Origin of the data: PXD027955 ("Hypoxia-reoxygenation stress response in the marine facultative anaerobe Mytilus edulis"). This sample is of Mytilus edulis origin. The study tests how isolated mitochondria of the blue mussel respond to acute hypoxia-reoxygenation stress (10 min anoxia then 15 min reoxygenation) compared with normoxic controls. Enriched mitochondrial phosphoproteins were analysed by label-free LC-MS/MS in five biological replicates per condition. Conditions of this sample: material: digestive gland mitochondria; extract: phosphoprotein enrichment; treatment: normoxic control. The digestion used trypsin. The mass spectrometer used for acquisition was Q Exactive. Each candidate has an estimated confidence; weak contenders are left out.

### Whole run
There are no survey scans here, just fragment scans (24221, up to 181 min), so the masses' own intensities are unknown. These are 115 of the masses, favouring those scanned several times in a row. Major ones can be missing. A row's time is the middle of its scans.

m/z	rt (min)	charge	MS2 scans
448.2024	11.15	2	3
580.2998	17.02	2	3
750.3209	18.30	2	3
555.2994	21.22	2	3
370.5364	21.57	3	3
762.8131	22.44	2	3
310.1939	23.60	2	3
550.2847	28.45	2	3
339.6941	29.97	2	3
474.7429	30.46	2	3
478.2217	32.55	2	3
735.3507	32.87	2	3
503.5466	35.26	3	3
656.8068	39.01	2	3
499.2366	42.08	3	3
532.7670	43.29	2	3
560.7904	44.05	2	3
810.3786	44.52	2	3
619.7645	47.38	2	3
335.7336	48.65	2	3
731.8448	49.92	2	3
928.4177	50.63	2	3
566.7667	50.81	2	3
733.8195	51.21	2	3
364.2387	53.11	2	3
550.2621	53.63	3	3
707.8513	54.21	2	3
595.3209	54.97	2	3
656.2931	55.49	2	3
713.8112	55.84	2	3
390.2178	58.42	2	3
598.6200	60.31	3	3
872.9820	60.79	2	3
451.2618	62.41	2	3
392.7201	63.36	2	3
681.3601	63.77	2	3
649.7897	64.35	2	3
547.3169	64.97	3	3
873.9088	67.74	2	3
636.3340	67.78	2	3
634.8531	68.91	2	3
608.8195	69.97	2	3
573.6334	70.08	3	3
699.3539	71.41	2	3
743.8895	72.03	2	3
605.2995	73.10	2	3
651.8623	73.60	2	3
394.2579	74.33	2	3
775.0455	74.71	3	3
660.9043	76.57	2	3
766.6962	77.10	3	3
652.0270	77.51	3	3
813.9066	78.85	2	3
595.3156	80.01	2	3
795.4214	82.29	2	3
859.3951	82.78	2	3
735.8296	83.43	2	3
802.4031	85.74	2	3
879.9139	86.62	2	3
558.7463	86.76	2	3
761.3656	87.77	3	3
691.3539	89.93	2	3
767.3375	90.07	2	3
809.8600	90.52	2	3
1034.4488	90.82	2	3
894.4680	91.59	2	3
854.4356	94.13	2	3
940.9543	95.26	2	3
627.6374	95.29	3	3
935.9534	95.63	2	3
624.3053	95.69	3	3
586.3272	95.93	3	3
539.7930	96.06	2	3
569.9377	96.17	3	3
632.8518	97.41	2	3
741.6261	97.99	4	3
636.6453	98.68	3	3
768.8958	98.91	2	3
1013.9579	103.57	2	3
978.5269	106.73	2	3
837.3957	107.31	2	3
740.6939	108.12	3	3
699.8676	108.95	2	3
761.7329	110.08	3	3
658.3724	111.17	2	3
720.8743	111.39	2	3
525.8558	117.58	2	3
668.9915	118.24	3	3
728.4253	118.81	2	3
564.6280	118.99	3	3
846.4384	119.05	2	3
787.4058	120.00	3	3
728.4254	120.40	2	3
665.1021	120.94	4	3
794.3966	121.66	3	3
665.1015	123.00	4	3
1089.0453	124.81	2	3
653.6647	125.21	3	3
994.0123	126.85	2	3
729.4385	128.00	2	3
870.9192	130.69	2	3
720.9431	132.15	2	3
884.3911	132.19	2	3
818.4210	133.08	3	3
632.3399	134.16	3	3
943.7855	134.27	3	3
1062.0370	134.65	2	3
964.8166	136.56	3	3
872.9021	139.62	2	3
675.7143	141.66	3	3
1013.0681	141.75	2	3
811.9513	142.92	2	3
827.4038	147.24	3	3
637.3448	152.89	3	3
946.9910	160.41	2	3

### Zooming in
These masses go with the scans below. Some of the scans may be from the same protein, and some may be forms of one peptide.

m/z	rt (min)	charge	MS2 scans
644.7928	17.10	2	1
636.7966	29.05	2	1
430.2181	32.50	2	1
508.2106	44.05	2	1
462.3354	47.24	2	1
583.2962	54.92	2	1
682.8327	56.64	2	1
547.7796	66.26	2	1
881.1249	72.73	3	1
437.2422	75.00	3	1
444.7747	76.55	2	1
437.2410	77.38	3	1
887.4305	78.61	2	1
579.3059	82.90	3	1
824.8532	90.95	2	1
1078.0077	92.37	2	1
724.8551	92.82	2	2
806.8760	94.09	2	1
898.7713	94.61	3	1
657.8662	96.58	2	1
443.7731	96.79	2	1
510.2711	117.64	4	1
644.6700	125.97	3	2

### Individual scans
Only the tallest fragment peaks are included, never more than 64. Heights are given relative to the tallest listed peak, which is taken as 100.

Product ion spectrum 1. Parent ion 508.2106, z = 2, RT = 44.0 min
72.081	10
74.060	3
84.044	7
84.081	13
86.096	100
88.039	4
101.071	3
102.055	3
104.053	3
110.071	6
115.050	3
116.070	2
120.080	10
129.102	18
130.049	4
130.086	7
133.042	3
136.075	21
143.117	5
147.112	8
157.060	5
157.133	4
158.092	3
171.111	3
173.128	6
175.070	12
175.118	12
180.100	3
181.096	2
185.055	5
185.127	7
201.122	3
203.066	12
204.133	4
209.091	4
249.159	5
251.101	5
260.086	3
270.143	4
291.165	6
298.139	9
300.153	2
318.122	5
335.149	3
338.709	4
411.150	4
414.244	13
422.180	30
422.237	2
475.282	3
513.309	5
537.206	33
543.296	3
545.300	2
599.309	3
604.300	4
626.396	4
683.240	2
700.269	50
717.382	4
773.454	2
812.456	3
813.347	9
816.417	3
Marked peaks: 175.118: y1+, 335.149: y2+, 422.180: y3+, 537.206: y4+, 700.269: y5+, 813.347: y6+, 203.066: b2+, 158.092: y1-NH3+, 318.122: y2-NH3+, 683.240: y5-NH3+, 185.055: b2-H2O+, 298.139: b3-H2O+, 88.039: a1+, 175.070: a2+, 173.128: internal SL-CO, 201.122: internal SL, 86.096: immonium L/I, 133.042: immonium C(cam), 136.075: immonium Y
ID: DSLYDSC(cam)R - almost certain
From: Prostaglandin E synthase 2 (MEDL_3533, A0A8S3Q231)

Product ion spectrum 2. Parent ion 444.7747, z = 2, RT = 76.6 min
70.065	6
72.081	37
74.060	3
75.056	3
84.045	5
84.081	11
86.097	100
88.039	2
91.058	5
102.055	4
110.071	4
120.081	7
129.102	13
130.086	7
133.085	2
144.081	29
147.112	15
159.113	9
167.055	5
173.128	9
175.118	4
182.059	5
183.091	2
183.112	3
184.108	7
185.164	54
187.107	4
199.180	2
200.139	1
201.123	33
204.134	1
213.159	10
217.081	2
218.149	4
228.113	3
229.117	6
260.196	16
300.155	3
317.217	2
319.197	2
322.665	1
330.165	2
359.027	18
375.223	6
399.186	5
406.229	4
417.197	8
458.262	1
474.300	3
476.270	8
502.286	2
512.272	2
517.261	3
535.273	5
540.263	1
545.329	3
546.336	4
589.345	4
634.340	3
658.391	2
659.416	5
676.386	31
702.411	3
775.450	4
Marked peaks: 147.112: y1+, 260.196: y2+, 375.223: y3+, 476.270: y4+, 676.386: y6+, 775.450: y7+, 213.159: b2+, 129.102: y1-H2O+, 130.086: y1-NH3+, 458.262: y4-H2O+, 185.164: a2+, 159.113: internal VS-CO, 173.128: internal SL-CO, 183.112: internal SL-H2O, 187.107: internal VS, 201.123: internal SL, 217.081: internal TD, 229.117: internal DL, 330.165: internal LTD, 417.197: internal SLTD, 72.081: immonium V, 74.060: immonium T, 84.081: immonium K-NH3, 86.097: immonium L/I, 88.039: immonium D
ID: LVSLTDLK - almost certain
From: Alpha-amylase (MEDL_62737, A0A8S3V8D3)

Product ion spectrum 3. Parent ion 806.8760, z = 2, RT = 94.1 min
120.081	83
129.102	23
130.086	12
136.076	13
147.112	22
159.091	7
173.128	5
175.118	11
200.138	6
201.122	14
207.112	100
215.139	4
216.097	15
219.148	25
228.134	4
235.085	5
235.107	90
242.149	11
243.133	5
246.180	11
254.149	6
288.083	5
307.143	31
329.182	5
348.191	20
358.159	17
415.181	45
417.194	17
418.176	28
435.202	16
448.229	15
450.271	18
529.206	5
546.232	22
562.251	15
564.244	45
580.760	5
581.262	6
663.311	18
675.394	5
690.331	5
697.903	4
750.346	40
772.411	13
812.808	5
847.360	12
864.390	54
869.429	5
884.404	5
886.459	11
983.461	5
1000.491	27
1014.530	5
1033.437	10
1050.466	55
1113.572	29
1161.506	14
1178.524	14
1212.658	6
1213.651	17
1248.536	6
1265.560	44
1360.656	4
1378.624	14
Marked peaks: 147.112: y1+, 307.143: y2+, 435.202: y3+, 564.244: y4+, 663.311: y5+, 750.346: y6+, 864.390: y7+, 1050.466: y8+, 1178.524: y9+, 1265.560: y10+, 1378.624: y11+, 235.107: b2+, 348.191: b3+, 129.102: y1-H2O+, 130.086: y1-NH3+, 417.194: y3-H2O+, 418.176: y3-NH3+, 546.232: y4-H2O+, 847.360: y7-NH3+, 1033.437: y8-NH3+, 580.760: y9-H2O++, 1248.536: y10-NH3+, 1161.506: b10-NH3+, 207.112: a2+, 173.128: internal LS-CO, 201.122: internal LS, 216.097: internal SQ, 329.182: internal LSQ, 120.081: immonium F, 159.091: immonium W, 581.262: y9-H2O++ M+1
ID: SFLSQWNSVEQC(cam)K - almost certain
From: Enoyl-CoA hydratase, mitochondrial (MEDL_1856, A0A8S3PU57)

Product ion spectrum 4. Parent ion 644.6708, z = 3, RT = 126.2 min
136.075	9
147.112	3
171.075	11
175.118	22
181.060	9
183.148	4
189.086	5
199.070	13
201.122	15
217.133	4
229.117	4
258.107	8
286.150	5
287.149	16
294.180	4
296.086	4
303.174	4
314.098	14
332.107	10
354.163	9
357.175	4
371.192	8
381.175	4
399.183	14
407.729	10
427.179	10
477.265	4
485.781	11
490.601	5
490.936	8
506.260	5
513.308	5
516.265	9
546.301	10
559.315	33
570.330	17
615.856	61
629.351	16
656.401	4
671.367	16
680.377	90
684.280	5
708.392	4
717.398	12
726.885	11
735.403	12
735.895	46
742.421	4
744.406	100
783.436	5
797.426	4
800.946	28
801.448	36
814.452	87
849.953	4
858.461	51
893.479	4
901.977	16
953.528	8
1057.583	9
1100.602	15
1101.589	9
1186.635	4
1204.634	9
Marked peaks: 175.118: y1+, 303.174: y2+, 513.308: y4+, 570.330: y5+, 717.398: y6+, 814.452: y7+, 407.729: y7++, 485.781: y8++, 559.315: y9++, 615.856: y10++, 680.377: y11++, 744.406: y12++, 800.946: y13++, 858.461: y14++, 901.977: y15++, 332.107: b3+, 286.150: y2-NH3+, 797.426: y7-NH3+, 953.528: y8-NH3+, 477.265: y8-NH3++, 1100.602: y9-NH3+, 671.367: y11-H2O++, 735.403: y12-H2O++, 735.895: y12-NH3++, 849.953: y14-NH3++, 199.070: b2-H2O+, 314.098: b3-H2O+, 427.179: b4-H2O+, 684.280: b6-H2O+, 189.086: a2+, 201.122: internal DL-CO, 229.117: internal DL, 258.107: internal QE, 357.175: internal DLQ, 371.192: internal LQE, 546.301: internal ELFR, 801.448: y13++ M+1
ID: ESDLQELFRPFGPIQR - almost certain
From: Eukaryotic translation initiation factor 3 subunit G (MEDL_42661, A0A8S3T8U1)

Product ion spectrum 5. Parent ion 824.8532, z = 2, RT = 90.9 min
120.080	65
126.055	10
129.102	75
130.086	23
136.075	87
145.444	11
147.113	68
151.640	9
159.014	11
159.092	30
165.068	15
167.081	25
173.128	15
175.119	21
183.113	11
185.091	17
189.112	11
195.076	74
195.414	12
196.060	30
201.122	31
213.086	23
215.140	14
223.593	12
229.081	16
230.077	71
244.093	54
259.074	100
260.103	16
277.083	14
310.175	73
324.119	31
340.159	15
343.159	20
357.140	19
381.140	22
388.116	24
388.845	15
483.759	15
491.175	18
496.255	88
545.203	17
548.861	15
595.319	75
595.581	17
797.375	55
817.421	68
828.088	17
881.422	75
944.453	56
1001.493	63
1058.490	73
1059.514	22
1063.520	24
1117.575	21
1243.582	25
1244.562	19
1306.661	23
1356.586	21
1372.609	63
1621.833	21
Marked peaks: 147.113: y1+, 310.175: y2+, 496.255: y3+, 595.319: y4+, 797.375: y6+, 944.453: y7+, 1058.490: y8+, 1243.582: y10+, 1372.609: y11+, 277.083: b2+, 129.102: y1-H2O+, 130.086: y1-NH3+, 213.086: b2-CH4SO+, 259.074: b2-H2O+, 388.116: b3-H2O+, 120.080: immonium F, 136.075: immonium Y, 159.092: immonium W
ID: EM(ox)EGQNFSDVWYK - almost certain
From: Enoyl-CoA hydratase, mitochondrial (MEDL_1856, A0A8S3PU57)

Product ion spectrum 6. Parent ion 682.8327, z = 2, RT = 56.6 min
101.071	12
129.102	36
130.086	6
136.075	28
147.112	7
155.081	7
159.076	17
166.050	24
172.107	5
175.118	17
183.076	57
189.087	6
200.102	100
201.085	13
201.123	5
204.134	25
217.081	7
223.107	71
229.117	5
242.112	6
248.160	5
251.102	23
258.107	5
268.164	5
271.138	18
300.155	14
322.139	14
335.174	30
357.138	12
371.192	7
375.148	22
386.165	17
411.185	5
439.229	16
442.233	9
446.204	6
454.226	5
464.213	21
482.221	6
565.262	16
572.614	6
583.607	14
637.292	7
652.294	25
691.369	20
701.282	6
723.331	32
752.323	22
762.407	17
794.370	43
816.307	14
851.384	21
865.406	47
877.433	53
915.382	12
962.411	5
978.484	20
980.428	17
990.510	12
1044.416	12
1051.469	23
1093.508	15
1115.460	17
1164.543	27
Marked peaks: 175.118: y1+, 691.369: y6+, 762.407: y7+, 877.433: y8+, 990.510: y9+, 159.076: b2+, 375.148: b4+, 242.112: b3-H2O+, 357.138: b4-H2O+, 101.071: immonium Q
ID: TGTDIDASTISQR - highly likely
From: CASP7 (MEDL_25970, A0A8S3RS15)
Apparently also in the isolation window: AQADLAAASTEMGK (2+, m/z 682.33): 147.112: y1+, 200.102: b2+, 204.134: y2+, 271.138: b3+, 335.174: y3+, 386.165: b4+, 464.213: y4+, 565.262: y5+, 652.294: y6+, 723.331: y7+, 794.370: y8+, 865.406: y9+, 978.484: y10+, 1093.508: y11+, 1164.543: y12+

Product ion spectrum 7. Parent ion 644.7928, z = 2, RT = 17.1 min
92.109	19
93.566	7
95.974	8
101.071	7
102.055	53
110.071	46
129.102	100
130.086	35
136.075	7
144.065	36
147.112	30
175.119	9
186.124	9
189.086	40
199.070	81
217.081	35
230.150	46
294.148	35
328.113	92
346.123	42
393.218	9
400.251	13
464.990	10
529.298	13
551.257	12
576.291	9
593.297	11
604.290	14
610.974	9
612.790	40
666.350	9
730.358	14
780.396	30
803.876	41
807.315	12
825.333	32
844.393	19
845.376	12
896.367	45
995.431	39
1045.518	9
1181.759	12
Marked peaks: 147.112: y1+, 294.148: y2+, 393.218: y3+, 593.297: y5+, 730.358: y6+, 844.393: y7+, 217.081: b2+, 346.123: b3+, 825.333: b7+, 896.367: b8+, 995.431: b9+, 129.102: y1-H2O+, 130.086: y1-NH3+, 230.150: y2-CH4SO+, 400.251: y4-CH4SO+, 529.298: y5-CH4SO+, 666.350: y6-CH4SO+, 780.396: y7-CH4SO+, 199.070: b2-H2O+, 328.113: b3-H2O+, 807.315: b7-H2O+, 189.086: a2+, 612.790: parent-CH4SO++, 102.055: immonium E, 110.071: immonium H
ID: DTEVNHEAVM(ox)K - almost certain
From: Eukaryotic translation initiation factor 3 subunit C (MEDL_54855, A0A8S3UKB2)

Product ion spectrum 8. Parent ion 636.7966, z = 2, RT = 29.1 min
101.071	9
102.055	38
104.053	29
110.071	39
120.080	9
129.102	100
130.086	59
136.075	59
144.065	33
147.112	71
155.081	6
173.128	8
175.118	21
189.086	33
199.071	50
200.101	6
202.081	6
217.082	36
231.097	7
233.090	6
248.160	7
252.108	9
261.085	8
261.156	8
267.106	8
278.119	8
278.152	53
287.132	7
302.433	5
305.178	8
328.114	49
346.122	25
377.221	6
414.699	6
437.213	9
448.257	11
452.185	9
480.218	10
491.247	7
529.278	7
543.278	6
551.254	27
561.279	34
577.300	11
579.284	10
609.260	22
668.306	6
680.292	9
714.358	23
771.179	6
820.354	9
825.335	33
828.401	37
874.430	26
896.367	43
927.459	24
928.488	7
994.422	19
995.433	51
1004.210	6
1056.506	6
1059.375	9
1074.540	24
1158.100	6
Relative to scan 7, this peptide measures about 15.99 Da lighter. The peaks in common include that scan's b2+, b3+, b7+, b8+, b9+ and y1+. Moved by the same mass: that scan's y2+ to 278.152, y3+ to 377.221, y5+ to 577.300, y6+ to 714.358, y7+ to 828.401.
Marked peaks: 147.112: y1+, 278.152: y2+, 377.221: y3+, 448.257: y4+, 577.300: y5+, 714.358: y6+, 828.401: y7+, 414.699: y7++, 927.459: y8+, 1056.506: y9+, 579.284: y10++, 217.082: b2+, 346.122: b3+, 825.335: b7+, 896.367: b8+, 995.433: b9+, 129.102: y1-H2O+, 130.086: y1-NH3+, 199.071: b2-H2O+, 328.114: b3-H2O+, 189.086: a2+, 231.097: internal TE, 252.108: internal NH, 267.106: internal HE, 437.213: internal HEAV, 452.185: internal NHEA, 480.218: internal EVNH, 102.055: immonium E, 104.053: immonium M, 110.071: immonium H
ID: DTEVNHEAVMK - almost certain
From: Eukaryotic translation initiation factor 3 subunit C (MEDL_54855, A0A8S3UKB2)

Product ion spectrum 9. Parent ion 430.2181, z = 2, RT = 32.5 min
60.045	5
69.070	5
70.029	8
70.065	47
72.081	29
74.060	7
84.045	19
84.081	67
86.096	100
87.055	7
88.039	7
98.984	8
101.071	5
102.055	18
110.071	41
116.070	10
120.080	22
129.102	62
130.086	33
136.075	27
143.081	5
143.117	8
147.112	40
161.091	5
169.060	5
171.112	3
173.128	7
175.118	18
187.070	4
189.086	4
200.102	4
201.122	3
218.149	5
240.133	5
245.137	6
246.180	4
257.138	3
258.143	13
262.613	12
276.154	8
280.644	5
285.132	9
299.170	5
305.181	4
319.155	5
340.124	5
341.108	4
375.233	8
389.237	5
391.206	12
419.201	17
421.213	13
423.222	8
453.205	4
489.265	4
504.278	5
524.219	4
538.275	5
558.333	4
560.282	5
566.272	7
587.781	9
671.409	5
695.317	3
Marked peaks: 147.112: y1+, 276.154: y2+, 423.222: y3+, 560.282: y4+, 280.644: y4++, 187.070: b2+, 129.102: y1-H2O+, 130.086: y1-NH3+, 258.143: y2-H2O+, 169.060: b2-H2O+, 419.201: b4-H2O+, 566.272: b5-H2O+, 695.317: b6-H2O+, 102.055: a1+, 421.213: parent-H2O++, 143.117: internal GL-CO, 171.112: internal GL, 257.138: internal HF-CO, 285.132: internal HF, 84.045: immonium E-H2O, 84.081: immonium K-NH3, 86.096: immonium L/I, 110.071: immonium H, 120.080: immonium F
ID: EGLHFEK - almost certain
From: Enoyl-CoA hydratase, mitochondrial (MEDL_1856, A0A8S3PU57)

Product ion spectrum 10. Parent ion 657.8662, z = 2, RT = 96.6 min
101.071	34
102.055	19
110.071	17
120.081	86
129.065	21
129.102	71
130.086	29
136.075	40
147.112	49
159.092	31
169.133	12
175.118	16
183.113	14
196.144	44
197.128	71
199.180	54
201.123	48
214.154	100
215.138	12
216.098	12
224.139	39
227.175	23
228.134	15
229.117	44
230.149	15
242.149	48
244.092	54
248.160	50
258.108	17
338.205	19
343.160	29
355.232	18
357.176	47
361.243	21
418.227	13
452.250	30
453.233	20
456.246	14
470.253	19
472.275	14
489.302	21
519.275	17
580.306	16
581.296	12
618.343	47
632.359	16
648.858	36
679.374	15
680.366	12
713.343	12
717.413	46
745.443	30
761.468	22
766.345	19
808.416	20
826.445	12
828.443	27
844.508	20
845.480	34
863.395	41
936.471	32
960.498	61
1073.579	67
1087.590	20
Marked peaks: 147.112: y1+, 248.160: y2+, 361.243: y3+, 489.302: y4+, 618.343: y5+, 717.413: y6+, 960.498: y8+, 1073.579: y9+, 242.149: b2+, 355.232: b3+, 129.102: y1-H2O+, 130.086: y1-NH3+, 230.149: y2-H2O+, 472.275: y4-NH3+, 828.443: y7-NH3+, 224.139: b2-H2O+, 338.205: b3-NH3+, 452.250: b4-H2O+, 453.233: b4-NH3+, 580.306: b5-H2O+, 581.296: b5-NH3+, 679.374: b6-H2O+, 680.366: b6-NH3+, 808.416: b7-H2O+, 936.471: b8-H2O+, 101.071: a1+, 214.154: a2+, 648.858: parent-H2O++, 197.128: internal IT-H2O, 199.180: internal LL-CO, 201.123: internal LD-CO, 215.138: internal IT, 216.098: internal DQ-CO, 227.175: internal LL, 228.134: internal QV, 229.117: internal LD, 244.092: internal DQ, 258.108: internal EQ, 343.160: internal DQV, 357.176: internal LDQ, 456.246: internal LDQV, 102.055: immonium E
ID: QLLDQVEQITK - almost certain
From: TMED4_9_11 (MEDL_44841, A0A8S3TF10)

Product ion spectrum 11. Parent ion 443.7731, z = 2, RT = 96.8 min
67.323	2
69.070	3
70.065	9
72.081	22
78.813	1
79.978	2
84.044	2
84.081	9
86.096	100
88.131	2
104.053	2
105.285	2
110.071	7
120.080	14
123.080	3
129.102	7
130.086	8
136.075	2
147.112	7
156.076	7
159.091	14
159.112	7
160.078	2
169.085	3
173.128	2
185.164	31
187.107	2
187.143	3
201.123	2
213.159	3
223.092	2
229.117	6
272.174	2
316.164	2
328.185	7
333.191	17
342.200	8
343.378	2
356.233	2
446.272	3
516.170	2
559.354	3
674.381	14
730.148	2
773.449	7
Marked peaks: 147.112: y1+, 333.191: y2+, 446.272: y3+, 559.354: y4+, 674.381: y5+, 773.449: y6+, 213.159: b2+, 328.185: b3+, 129.102: y1-H2O+, 130.086: y1-NH3+, 316.164: y2-NH3+, 185.164: a2+, 201.123: internal DL-CO, 229.117: internal DL, 342.200: internal DLL, 72.081: immonium V, 84.081: immonium K-NH3, 86.096: immonium L/I, 159.091: immonium W
ID: IVDLLWK - almost certain
From: GLRA2 (MEDL_47683, A0A8S3TV94)

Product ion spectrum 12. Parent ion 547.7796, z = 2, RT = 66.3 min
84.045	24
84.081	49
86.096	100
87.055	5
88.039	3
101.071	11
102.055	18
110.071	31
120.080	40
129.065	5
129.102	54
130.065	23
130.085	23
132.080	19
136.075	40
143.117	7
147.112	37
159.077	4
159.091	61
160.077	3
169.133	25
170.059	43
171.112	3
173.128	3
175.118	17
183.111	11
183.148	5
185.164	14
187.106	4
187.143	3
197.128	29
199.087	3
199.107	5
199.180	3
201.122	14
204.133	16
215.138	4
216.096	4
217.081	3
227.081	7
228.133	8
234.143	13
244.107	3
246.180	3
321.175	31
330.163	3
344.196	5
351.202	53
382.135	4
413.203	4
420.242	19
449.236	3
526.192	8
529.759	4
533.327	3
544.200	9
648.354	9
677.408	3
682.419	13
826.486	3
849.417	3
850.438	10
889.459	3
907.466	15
Marked peaks: 147.112: y1+, 234.143: y2+, 321.175: y3+, 420.242: y4+, 533.327: y5+, 648.354: y6+, 850.438: y8+, 907.466: y9+, 244.107: b2+, 129.102: y1-H2O+, 130.085: y1-NH3+, 889.459: y9-H2O+, 330.163: internal TDI, 84.081: immonium K-NH3, 86.096: immonium L/I, 88.039: immonium D, 159.091: immonium W
ID: WGTTDIVSSK at M+1 - almost certain
From: Anoctamin (MEDL_22418, A0A8S3RFU4)

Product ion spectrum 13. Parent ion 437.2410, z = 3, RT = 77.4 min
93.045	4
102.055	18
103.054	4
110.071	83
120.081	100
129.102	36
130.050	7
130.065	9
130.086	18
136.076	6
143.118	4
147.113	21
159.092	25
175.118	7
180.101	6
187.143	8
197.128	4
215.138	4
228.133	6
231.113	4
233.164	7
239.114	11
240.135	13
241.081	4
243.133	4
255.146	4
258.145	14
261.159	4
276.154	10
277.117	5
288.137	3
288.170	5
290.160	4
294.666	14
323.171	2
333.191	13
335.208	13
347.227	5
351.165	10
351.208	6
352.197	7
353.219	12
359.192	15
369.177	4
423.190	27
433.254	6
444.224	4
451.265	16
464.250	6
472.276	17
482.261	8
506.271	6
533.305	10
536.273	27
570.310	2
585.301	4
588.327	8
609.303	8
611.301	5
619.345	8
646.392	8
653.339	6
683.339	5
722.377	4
Marked peaks: 147.113: y1+, 333.191: y2+, 609.303: y4+, 239.114: b2+, 352.197: b3+, 451.265: b4+, 588.327: b5+, 294.666: b5++, 351.208: b6++, 129.102: y1-H2O+, 130.086: y1-NH3+, 444.224: y3-H2O+, 433.254: b4-H2O+, 570.310: b5-H2O+, 187.143: internal TI-CO, 197.128: internal TI-H2O, 215.138: internal TI, 233.164: internal LF-CO, 261.159: internal LF, 277.117: internal FE, 102.055: immonium E, 110.071: immonium H, 120.081: immonium F, 159.092: immonium W
ID: HTIVHLFEWK - almost certain
From: Alpha-amylase (MEDL_62737, A0A8S3V8D3)

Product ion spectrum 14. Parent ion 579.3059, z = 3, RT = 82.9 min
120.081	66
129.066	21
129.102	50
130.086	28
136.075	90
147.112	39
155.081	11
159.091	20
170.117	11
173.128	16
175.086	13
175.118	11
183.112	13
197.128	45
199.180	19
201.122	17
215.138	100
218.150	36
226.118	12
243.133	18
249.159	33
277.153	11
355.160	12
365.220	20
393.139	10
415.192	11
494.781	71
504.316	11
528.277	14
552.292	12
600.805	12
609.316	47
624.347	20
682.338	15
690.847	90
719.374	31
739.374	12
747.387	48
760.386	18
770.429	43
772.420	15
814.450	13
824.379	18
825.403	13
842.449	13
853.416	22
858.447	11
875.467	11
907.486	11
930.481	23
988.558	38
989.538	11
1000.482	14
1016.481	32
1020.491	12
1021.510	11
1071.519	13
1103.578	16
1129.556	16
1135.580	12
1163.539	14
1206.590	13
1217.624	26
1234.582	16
Marked peaks: 147.112: y1+, 218.150: y2+, 365.220: y3+, 183.112: y3++, 719.374: y6+, 875.467: y7+, 988.558: y8+, 494.781: y8++, 1103.578: y9+, 552.292: y9++, 1217.624: y10+, 609.316: y10++, 690.847: y11++, 747.387: y12++, 243.133: b2+, 129.102: y1-H2O+, 130.086: y1-NH3+, 201.122: y2-NH3+, 858.447: y7-NH3+, 600.805: y10-NH3++, 682.338: y11-NH3++, 215.138: a2+, 226.118: internal PQ, 249.159: internal IY-CO, 277.153: internal IY, 355.160: internal PQE, 393.139: internal YND, 120.081: immonium F, 136.075: immonium Y
ID: EIIYNDIRPQEFAK - almost certain
From: Glyoxylate reductase/hydroxypyruvate reductase (MEDL_9435, A0A8S3QIS5)

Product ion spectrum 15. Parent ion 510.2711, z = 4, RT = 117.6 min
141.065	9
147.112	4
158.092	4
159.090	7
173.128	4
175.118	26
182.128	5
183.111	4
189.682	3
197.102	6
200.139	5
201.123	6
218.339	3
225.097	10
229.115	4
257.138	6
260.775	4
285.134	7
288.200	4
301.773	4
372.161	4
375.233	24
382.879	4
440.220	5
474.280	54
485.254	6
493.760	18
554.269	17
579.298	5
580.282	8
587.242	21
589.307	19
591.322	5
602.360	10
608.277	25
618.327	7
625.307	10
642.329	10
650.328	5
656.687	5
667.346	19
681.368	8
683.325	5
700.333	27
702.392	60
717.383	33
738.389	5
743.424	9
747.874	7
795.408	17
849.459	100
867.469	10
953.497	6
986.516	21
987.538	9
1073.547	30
Marked peaks: 175.118: y1+, 288.200: y2+, 474.280: y3+, 589.307: y4+, 702.392: y5+, 849.459: y6+, 986.516: y7+, 493.760: y7++, 1073.547: y8+, 618.327: y15+++, 625.307: b6+, 738.389: b7+, 485.254: y7-NH3++, 642.329: y10-NH3++, 225.097: b3-H2O+, 608.277: b6-NH3+, 158.092: a2+, 201.123: internal LD-CO, 229.115: internal LD, 257.138: internal HF-CO, 285.134: internal HF, 440.220: internal GRPE, 159.090: immonium W
ID: ANGRPEIQVSHFLDWLR - almost certain
From: Dystrophin, isoforms A/C/F/G/H,Dystrophin-related protein 2,Utrophin,Dystrophin,Dystrophin, isoform E,Dystrophin, isoform B,Dystrophin, isoform D (MEDL_12106, A0A8S3QP07)

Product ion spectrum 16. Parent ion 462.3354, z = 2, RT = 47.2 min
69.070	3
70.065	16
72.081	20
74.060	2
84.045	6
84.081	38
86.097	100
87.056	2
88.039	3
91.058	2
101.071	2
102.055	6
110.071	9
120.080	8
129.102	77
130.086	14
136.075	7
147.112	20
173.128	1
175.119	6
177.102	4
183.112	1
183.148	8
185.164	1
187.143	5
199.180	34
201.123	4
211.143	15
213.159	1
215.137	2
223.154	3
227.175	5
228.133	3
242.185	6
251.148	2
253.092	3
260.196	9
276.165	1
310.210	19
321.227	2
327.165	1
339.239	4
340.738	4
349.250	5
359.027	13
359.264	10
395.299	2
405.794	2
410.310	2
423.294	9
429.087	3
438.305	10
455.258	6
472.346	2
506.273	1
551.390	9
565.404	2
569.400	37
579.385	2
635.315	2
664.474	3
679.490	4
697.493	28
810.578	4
Marked peaks: 147.112: y1+, 260.196: y2+, 359.264: y3+, 472.346: y4+, 569.400: y5+, 697.493: y6+, 349.250: y6++, 810.578: y7+, 405.794: y7++, 227.175: b2+, 565.404: b5+, 664.474: b6+, 129.102: y1-H2O+, 130.086: y1-NH3+, 242.185: y2-H2O+, 340.738: y6-NH3++, 199.180: a2+, 183.148: internal PI-CO, 185.164: internal IV-CO, 211.143: internal PI, 213.159: internal IV, 310.210: internal PIV, 339.239: internal IKP, 423.294: internal PIVL, 438.305: internal KPIV, 70.065: immonium P, 72.081: immonium V, 84.081: immonium K-NH3, 86.097: immonium L/I
ID: LIKPIVLK - almost certain
From: Receptor expression-enhancing protein (MEDL_48386, A0A8S3TWG9)

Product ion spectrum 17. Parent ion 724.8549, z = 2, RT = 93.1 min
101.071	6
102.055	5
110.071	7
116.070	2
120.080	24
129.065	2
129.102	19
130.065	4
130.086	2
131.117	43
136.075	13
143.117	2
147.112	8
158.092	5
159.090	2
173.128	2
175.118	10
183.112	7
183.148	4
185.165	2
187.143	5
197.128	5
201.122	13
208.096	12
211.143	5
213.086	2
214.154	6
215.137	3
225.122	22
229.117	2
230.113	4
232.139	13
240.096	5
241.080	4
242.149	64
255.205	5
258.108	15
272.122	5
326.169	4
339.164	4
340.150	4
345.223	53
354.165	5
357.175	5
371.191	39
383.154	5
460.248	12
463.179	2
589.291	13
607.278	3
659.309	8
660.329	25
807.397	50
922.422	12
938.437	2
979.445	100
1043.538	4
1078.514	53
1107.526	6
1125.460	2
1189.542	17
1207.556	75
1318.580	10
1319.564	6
Marked peaks: 175.118: y1+, 232.139: y2+, 345.223: y3+, 460.248: y4+, 589.291: y5+, 660.329: y6+, 807.397: y7+, 922.422: y8+, 979.445: y9+, 1078.514: y10+, 1207.556: y11+, 242.149: b2+, 371.191: b3+, 158.092: y1-NH3+, 1189.542: y11-H2O+, 1318.580: y12-NH3+, 659.309: y12-H2O++, 225.122: b2-NH3+, 354.165: b3-NH3+, 214.154: a2+, 201.122: internal EV-CO, 229.117: internal EV, 230.113: internal QE-CO, 240.096: internal QE-H2O, 258.108: internal QE, 272.122: internal VGD, 339.164: internal QEV-H2O, 357.175: internal QEV, 463.179: internal DFAE, 101.071: immonium Q, 102.055: immonium E, 120.080: immonium F
ID: LQEVGDFAEDIGR - almost certain
From: Receptor expression-enhancing protein (MEDL_48386, A0A8S3TWG9)

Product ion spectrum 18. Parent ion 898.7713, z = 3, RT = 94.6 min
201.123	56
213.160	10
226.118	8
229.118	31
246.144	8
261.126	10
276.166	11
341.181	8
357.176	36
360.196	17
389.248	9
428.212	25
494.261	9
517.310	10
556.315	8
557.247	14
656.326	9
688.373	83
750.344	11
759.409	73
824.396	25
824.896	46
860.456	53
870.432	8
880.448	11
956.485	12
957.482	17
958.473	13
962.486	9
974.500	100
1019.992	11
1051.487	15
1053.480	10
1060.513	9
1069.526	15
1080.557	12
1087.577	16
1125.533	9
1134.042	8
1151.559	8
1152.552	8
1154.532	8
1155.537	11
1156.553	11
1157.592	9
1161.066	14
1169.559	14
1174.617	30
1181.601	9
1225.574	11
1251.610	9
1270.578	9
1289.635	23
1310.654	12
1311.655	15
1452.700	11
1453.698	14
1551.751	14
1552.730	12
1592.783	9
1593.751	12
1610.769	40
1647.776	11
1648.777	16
Marked peaks: 276.166: y2+, 389.248: y3+, 517.310: y4+, 688.373: y6+, 759.409: y7+, 860.456: y8+, 974.500: y9+, 1087.577: y10+, 1174.617: y11+, 1289.635: y12+, 1452.700: y13+, 1610.769: y15+, 962.486: y18++, 1019.992: y19++, 1069.526: y20++, 1134.042: y21++, 1169.559: y22++, 229.118: b2+, 357.176: b3+, 428.212: b4+, 557.247: b5+, 656.326: b6+, 956.485: y9-H2O+, 957.482: y9-NH3+, 1157.592: y11-NH3+, 1592.783: y15-H2O+, 1593.751: y15-NH3+, 1060.513: y20-H2O++, 1125.533: y21-NH3++, 1161.066: y22-NH3++, 1225.574: b12-NH3+, 201.123: a2+, 1453.698: y13+ M+1
ID: DLQAEVDANKGTYDSLNTAGNQLTR - almost certain
From: Dystrophin, isoforms A/C/F/G/H,Dystrophin-related protein 2,Utrophin,Dystrophin,Dystrophin, isoform E,Dystrophin, isoform B,Dystrophin, isoform D (MEDL_12106, A0A8S3QP07)

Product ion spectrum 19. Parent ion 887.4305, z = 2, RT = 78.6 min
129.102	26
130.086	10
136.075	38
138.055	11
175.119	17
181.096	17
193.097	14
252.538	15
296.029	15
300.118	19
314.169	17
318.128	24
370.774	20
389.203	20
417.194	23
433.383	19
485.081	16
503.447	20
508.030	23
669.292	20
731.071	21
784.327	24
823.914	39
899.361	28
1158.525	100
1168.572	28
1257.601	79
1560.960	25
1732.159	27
Marked peaks: 175.119: y1+, 1158.525: y9+, 1257.601: y10+, 318.128: b3+, 417.194: b4+, 300.118: b3-H2O+, 389.203: a4+, 314.169: internal DVV
ID: TTDVVVFIDNHDNQR at M+1 - highly likely
From: Alpha-amylase (MEDL_62737, A0A8S3V8D3)

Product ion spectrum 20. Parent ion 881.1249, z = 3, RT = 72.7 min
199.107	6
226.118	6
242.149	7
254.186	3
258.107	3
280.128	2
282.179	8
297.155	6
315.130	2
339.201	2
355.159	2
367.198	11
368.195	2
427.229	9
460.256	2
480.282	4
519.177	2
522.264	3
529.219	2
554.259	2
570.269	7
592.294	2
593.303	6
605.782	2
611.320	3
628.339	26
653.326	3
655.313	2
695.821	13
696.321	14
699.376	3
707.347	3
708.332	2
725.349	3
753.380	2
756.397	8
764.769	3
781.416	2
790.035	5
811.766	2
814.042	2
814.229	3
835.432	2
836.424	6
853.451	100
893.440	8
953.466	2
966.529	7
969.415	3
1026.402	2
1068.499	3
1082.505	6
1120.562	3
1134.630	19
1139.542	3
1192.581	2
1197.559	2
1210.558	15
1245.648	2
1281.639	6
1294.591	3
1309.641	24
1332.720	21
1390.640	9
Marked peaks: 460.256: y4+, 628.339: y6+, 699.376: y7+, 756.397: y8+, 853.451: y9+, 427.229: y9++, 966.529: y10+, 1134.630: y12+, 1332.720: y14+, 242.149: b2+, 529.219: b5+, 1082.505: b11+, 1139.542: b12+, 570.269: b12++, 1210.558: b13+, 605.782: b13++, 1309.641: b14+, 655.313: b14++, 611.320: y6-NH3+, 836.424: y9-NH3+, 1192.581: b13-H2O+, 1281.639: a14+, 199.107: internal PT, 226.118: internal PAG, 258.107: internal AGE, 282.179: internal PAI, 297.155: internal PAQ, 315.130: internal GEAG, 339.201: internal AIPG, 355.159: internal PAGE, 367.198: internal PTPA, 480.282: internal PTPAI, 522.264: internal PGAPAQ
ID: LQDGDKPAGEAGAVPTPAIPGAPAQANK - highly likely
From: Eukaryotic translation initiation factor 3 subunit G (MEDL_42661, A0A8S3T8U1)

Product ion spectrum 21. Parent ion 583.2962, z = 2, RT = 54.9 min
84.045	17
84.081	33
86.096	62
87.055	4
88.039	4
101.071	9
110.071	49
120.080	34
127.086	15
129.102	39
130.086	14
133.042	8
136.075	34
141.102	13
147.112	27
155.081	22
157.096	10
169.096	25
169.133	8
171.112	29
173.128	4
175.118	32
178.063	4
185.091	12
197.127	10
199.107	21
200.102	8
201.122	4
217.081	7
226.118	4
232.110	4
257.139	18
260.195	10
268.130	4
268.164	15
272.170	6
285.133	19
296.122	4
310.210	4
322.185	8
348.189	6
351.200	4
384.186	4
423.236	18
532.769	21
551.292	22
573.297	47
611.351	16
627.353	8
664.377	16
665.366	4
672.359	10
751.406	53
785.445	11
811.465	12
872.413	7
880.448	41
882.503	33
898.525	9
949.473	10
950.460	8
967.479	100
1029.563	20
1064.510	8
Marked peaks: 175.118: y1+, 322.185: y2+, 423.236: y3+, 551.292: y4+, 664.377: y5+, 751.406: y6+, 880.448: y7+, 967.479: y8+, 532.769: y9++, 199.107: b2+, 949.473: y8-H2O+, 950.460: y8-NH3+, 268.130: b3-H2O+, 171.112: a2+, 157.096: internal PS-CO, 173.128: internal SL-CO, 185.091: internal PS, 201.122: internal SL, 217.081: internal SE, 84.045: immonium E-H2O, 86.096: immonium L/I, 101.071: immonium Q, 120.080: immonium F
ID: TPSESLQTFR - almost certain
From: Prostaglandin E synthase 2 (MEDL_3533, A0A8S3Q231)

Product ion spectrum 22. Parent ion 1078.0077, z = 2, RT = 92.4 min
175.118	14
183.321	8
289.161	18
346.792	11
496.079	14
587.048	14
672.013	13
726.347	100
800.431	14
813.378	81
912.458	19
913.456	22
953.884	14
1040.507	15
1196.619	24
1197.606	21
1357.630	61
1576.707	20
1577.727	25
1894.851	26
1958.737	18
Marked peaks: 175.118: y1+, 289.161: y2+, 726.347: y6+, 813.378: y7+, 912.458: y8+, 1040.507: y9+, 1196.619: y11+, 1576.707: y14+, 913.456: y8+ M+1
ID: FLGPYGYC(cam)GVQVSPPNENR at M+1 - highly likely
From: Alpha-amylase (MEDL_62737, A0A8S3V8D3)

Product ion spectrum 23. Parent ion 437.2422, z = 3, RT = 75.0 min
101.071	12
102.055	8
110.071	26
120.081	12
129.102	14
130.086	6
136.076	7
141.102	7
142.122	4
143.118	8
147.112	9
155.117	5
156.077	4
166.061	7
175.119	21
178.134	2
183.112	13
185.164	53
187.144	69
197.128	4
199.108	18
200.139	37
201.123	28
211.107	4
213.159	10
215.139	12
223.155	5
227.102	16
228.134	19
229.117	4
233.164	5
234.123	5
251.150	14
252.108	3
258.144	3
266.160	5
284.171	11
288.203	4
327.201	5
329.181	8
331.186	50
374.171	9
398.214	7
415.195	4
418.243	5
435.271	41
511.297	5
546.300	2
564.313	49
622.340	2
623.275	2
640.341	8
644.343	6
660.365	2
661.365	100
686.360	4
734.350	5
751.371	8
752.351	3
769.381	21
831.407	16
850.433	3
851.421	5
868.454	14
Marked peaks: 147.112: y1+, 284.171: y2+, 398.214: y3+, 511.297: y4+, 640.341: y5+, 769.381: y6+, 868.454: y7+, 215.139: b2+, 329.181: b3+, 129.102: y1-H2O+, 130.086: y1-NH3+, 266.160: y2-H2O+, 751.371: y6-H2O+, 752.351: y6-NH3+, 850.433: y7-H2O+, 851.421: y7-NH3+, 197.128: b2-H2O+, 187.144: a2+, 327.201: internal NLV, 102.055: immonium E, 110.071: immonium H
ID: TLNLVEELNHK - almost certain
From: Dynamin N-terminal domain-containing protein (MEDL_31692, A0A8S3SIR4)

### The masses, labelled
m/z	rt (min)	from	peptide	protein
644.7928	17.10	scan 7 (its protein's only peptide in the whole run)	DTEVNHEAVM(ox)K	Eukaryotic translation initiation factor 3 subunit C (A0A8S3UKB2) (rests on one peptide)
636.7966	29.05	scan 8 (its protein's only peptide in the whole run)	DTEVNHEAVMK	Eukaryotic translation initiation factor 3 subunit C (A0A8S3UKB2) (rests on one peptide)
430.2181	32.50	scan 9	EGLHFEK	Enoyl-CoA hydratase, mitochondrial (A0A8S3PU57)
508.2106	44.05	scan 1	DSLYDSC(cam)R	Prostaglandin E synthase 2 (A0A8S3Q231)
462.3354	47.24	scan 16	LIKPIVLK	Receptor expression-enhancing protein (A0A8S3TWG9)
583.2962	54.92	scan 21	TPSESLQTFR	Prostaglandin E synthase 2 (A0A8S3Q231)
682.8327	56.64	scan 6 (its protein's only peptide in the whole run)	TGTDIDASTISQR	CASP7 (A0A8S3RS15) (rests on one peptide)
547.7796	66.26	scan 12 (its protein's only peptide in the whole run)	WGTTDIVSSK at M+1	Anoctamin (A0A8S3RFU4) (rests on one peptide)
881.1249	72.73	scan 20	LQDGDKPAGEAGAVPTPAIPGAPAQANK	Eukaryotic translation initiation factor 3 subunit G (A0A8S3T8U1)
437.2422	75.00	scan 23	TLNLVEELNHK	Dynamin N-terminal domain-containing protein (A0A8S3SIR4)
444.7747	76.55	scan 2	LVSLTDLK	Alpha-amylase (A0A8S3V8D3)
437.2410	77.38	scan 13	HTIVHLFEWK	Alpha-amylase (A0A8S3V8D3)
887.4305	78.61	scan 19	TTDVVVFIDNHDNQR at M+1	Alpha-amylase (A0A8S3V8D3)
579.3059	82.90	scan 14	EIIYNDIRPQEFAK	Glyoxylate reductase/hydroxypyruvate reductase (A0A8S3QIS5)
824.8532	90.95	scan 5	EM(ox)EGQNFSDVWYK	Enoyl-CoA hydratase, mitochondrial (A0A8S3PU57)
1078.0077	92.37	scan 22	FLGPYGYC(cam)GVQVSPPNENR at M+1	Alpha-amylase (A0A8S3V8D3)
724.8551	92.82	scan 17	LQEVGDFAEDIGR	Receptor expression-enhancing protein (A0A8S3TWG9)
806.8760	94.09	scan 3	SFLSQWNSVEQC(cam)K	Enoyl-CoA hydratase, mitochondrial (A0A8S3PU57)
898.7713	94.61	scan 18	DLQAEVDANKGTYDSLNTAGNQLTR	Dystrophin, isoforms A/C/F/G/H,Dystrophin-related protein 2,Utrophin,Dystrophin,Dystrophin, isoform E,Dystrophin, isoform B,Dystrophin, isoform D (A0A8S3QP07)
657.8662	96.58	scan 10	QLLDQVEQITK	TMED4_9_11 (A0A8S3TF10)
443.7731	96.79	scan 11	IVDLLWK	GLRA2 (A0A8S3TV94)
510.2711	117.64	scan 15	ANGRPEIQVSHFLDWLR	Dystrophin, isoforms A/C/F/G/H,Dystrophin-related protein 2,Utrophin,Dystrophin,Dystrophin, isoform E,Dystrophin, isoform B,Dystrophin, isoform D (A0A8S3QP07)
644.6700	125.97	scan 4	ESDLQELFRPFGPIQR	Eukaryotic translation initiation factor 3 subunit G (A0A8S3T8U1)

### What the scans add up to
- Scans 1 and 21: 2 peptides of Prostaglandin E synthase 2 (MEDL_3533, A0A8S3Q231). These scans cover residues 242-251 and 298-305 of its 374 residues.
- Scans 2, 13, 19 and 22: 4 peptides of Alpha-amylase (MEDL_62737, A0A8S3V8D3). These scans cover residues 30-39, 50-68, 180-187 and 305-319 of its 513 residues.
- Scans 3, 5 and 9: 3 peptides of Enoyl-CoA hydratase, mitochondrial (MEDL_1856, A0A8S3PU57). These scans cover residues 76-101 and 228-234 of its 264 residues.
- Scans 4 and 20: 2 peptides of Eukaryotic translation initiation factor 3 subunit G (MEDL_42661, A0A8S3T8U1). These scans cover residues 156-183 and 226-241 of its 295 residues.
- Scans 15 and 18: 2 peptides of Dystrophin, isoforms A/C/F/G/H,Dystrophin-related protein 2,Utrophin,Dystrophin,Dystrophin, isoform E,Dystrophin, isoform B,Dystrophin, isoform D (MEDL_12106, A0A8S3QP07). These scans cover residues 18-42 and 513-529 of its 930 residues.
- Scans 16 and 17: 2 peptides of Receptor expression-enhancing protein (MEDL_48386, A0A8S3TWG9). These scans cover residues 147-154 and 170-182 of its 200 residues.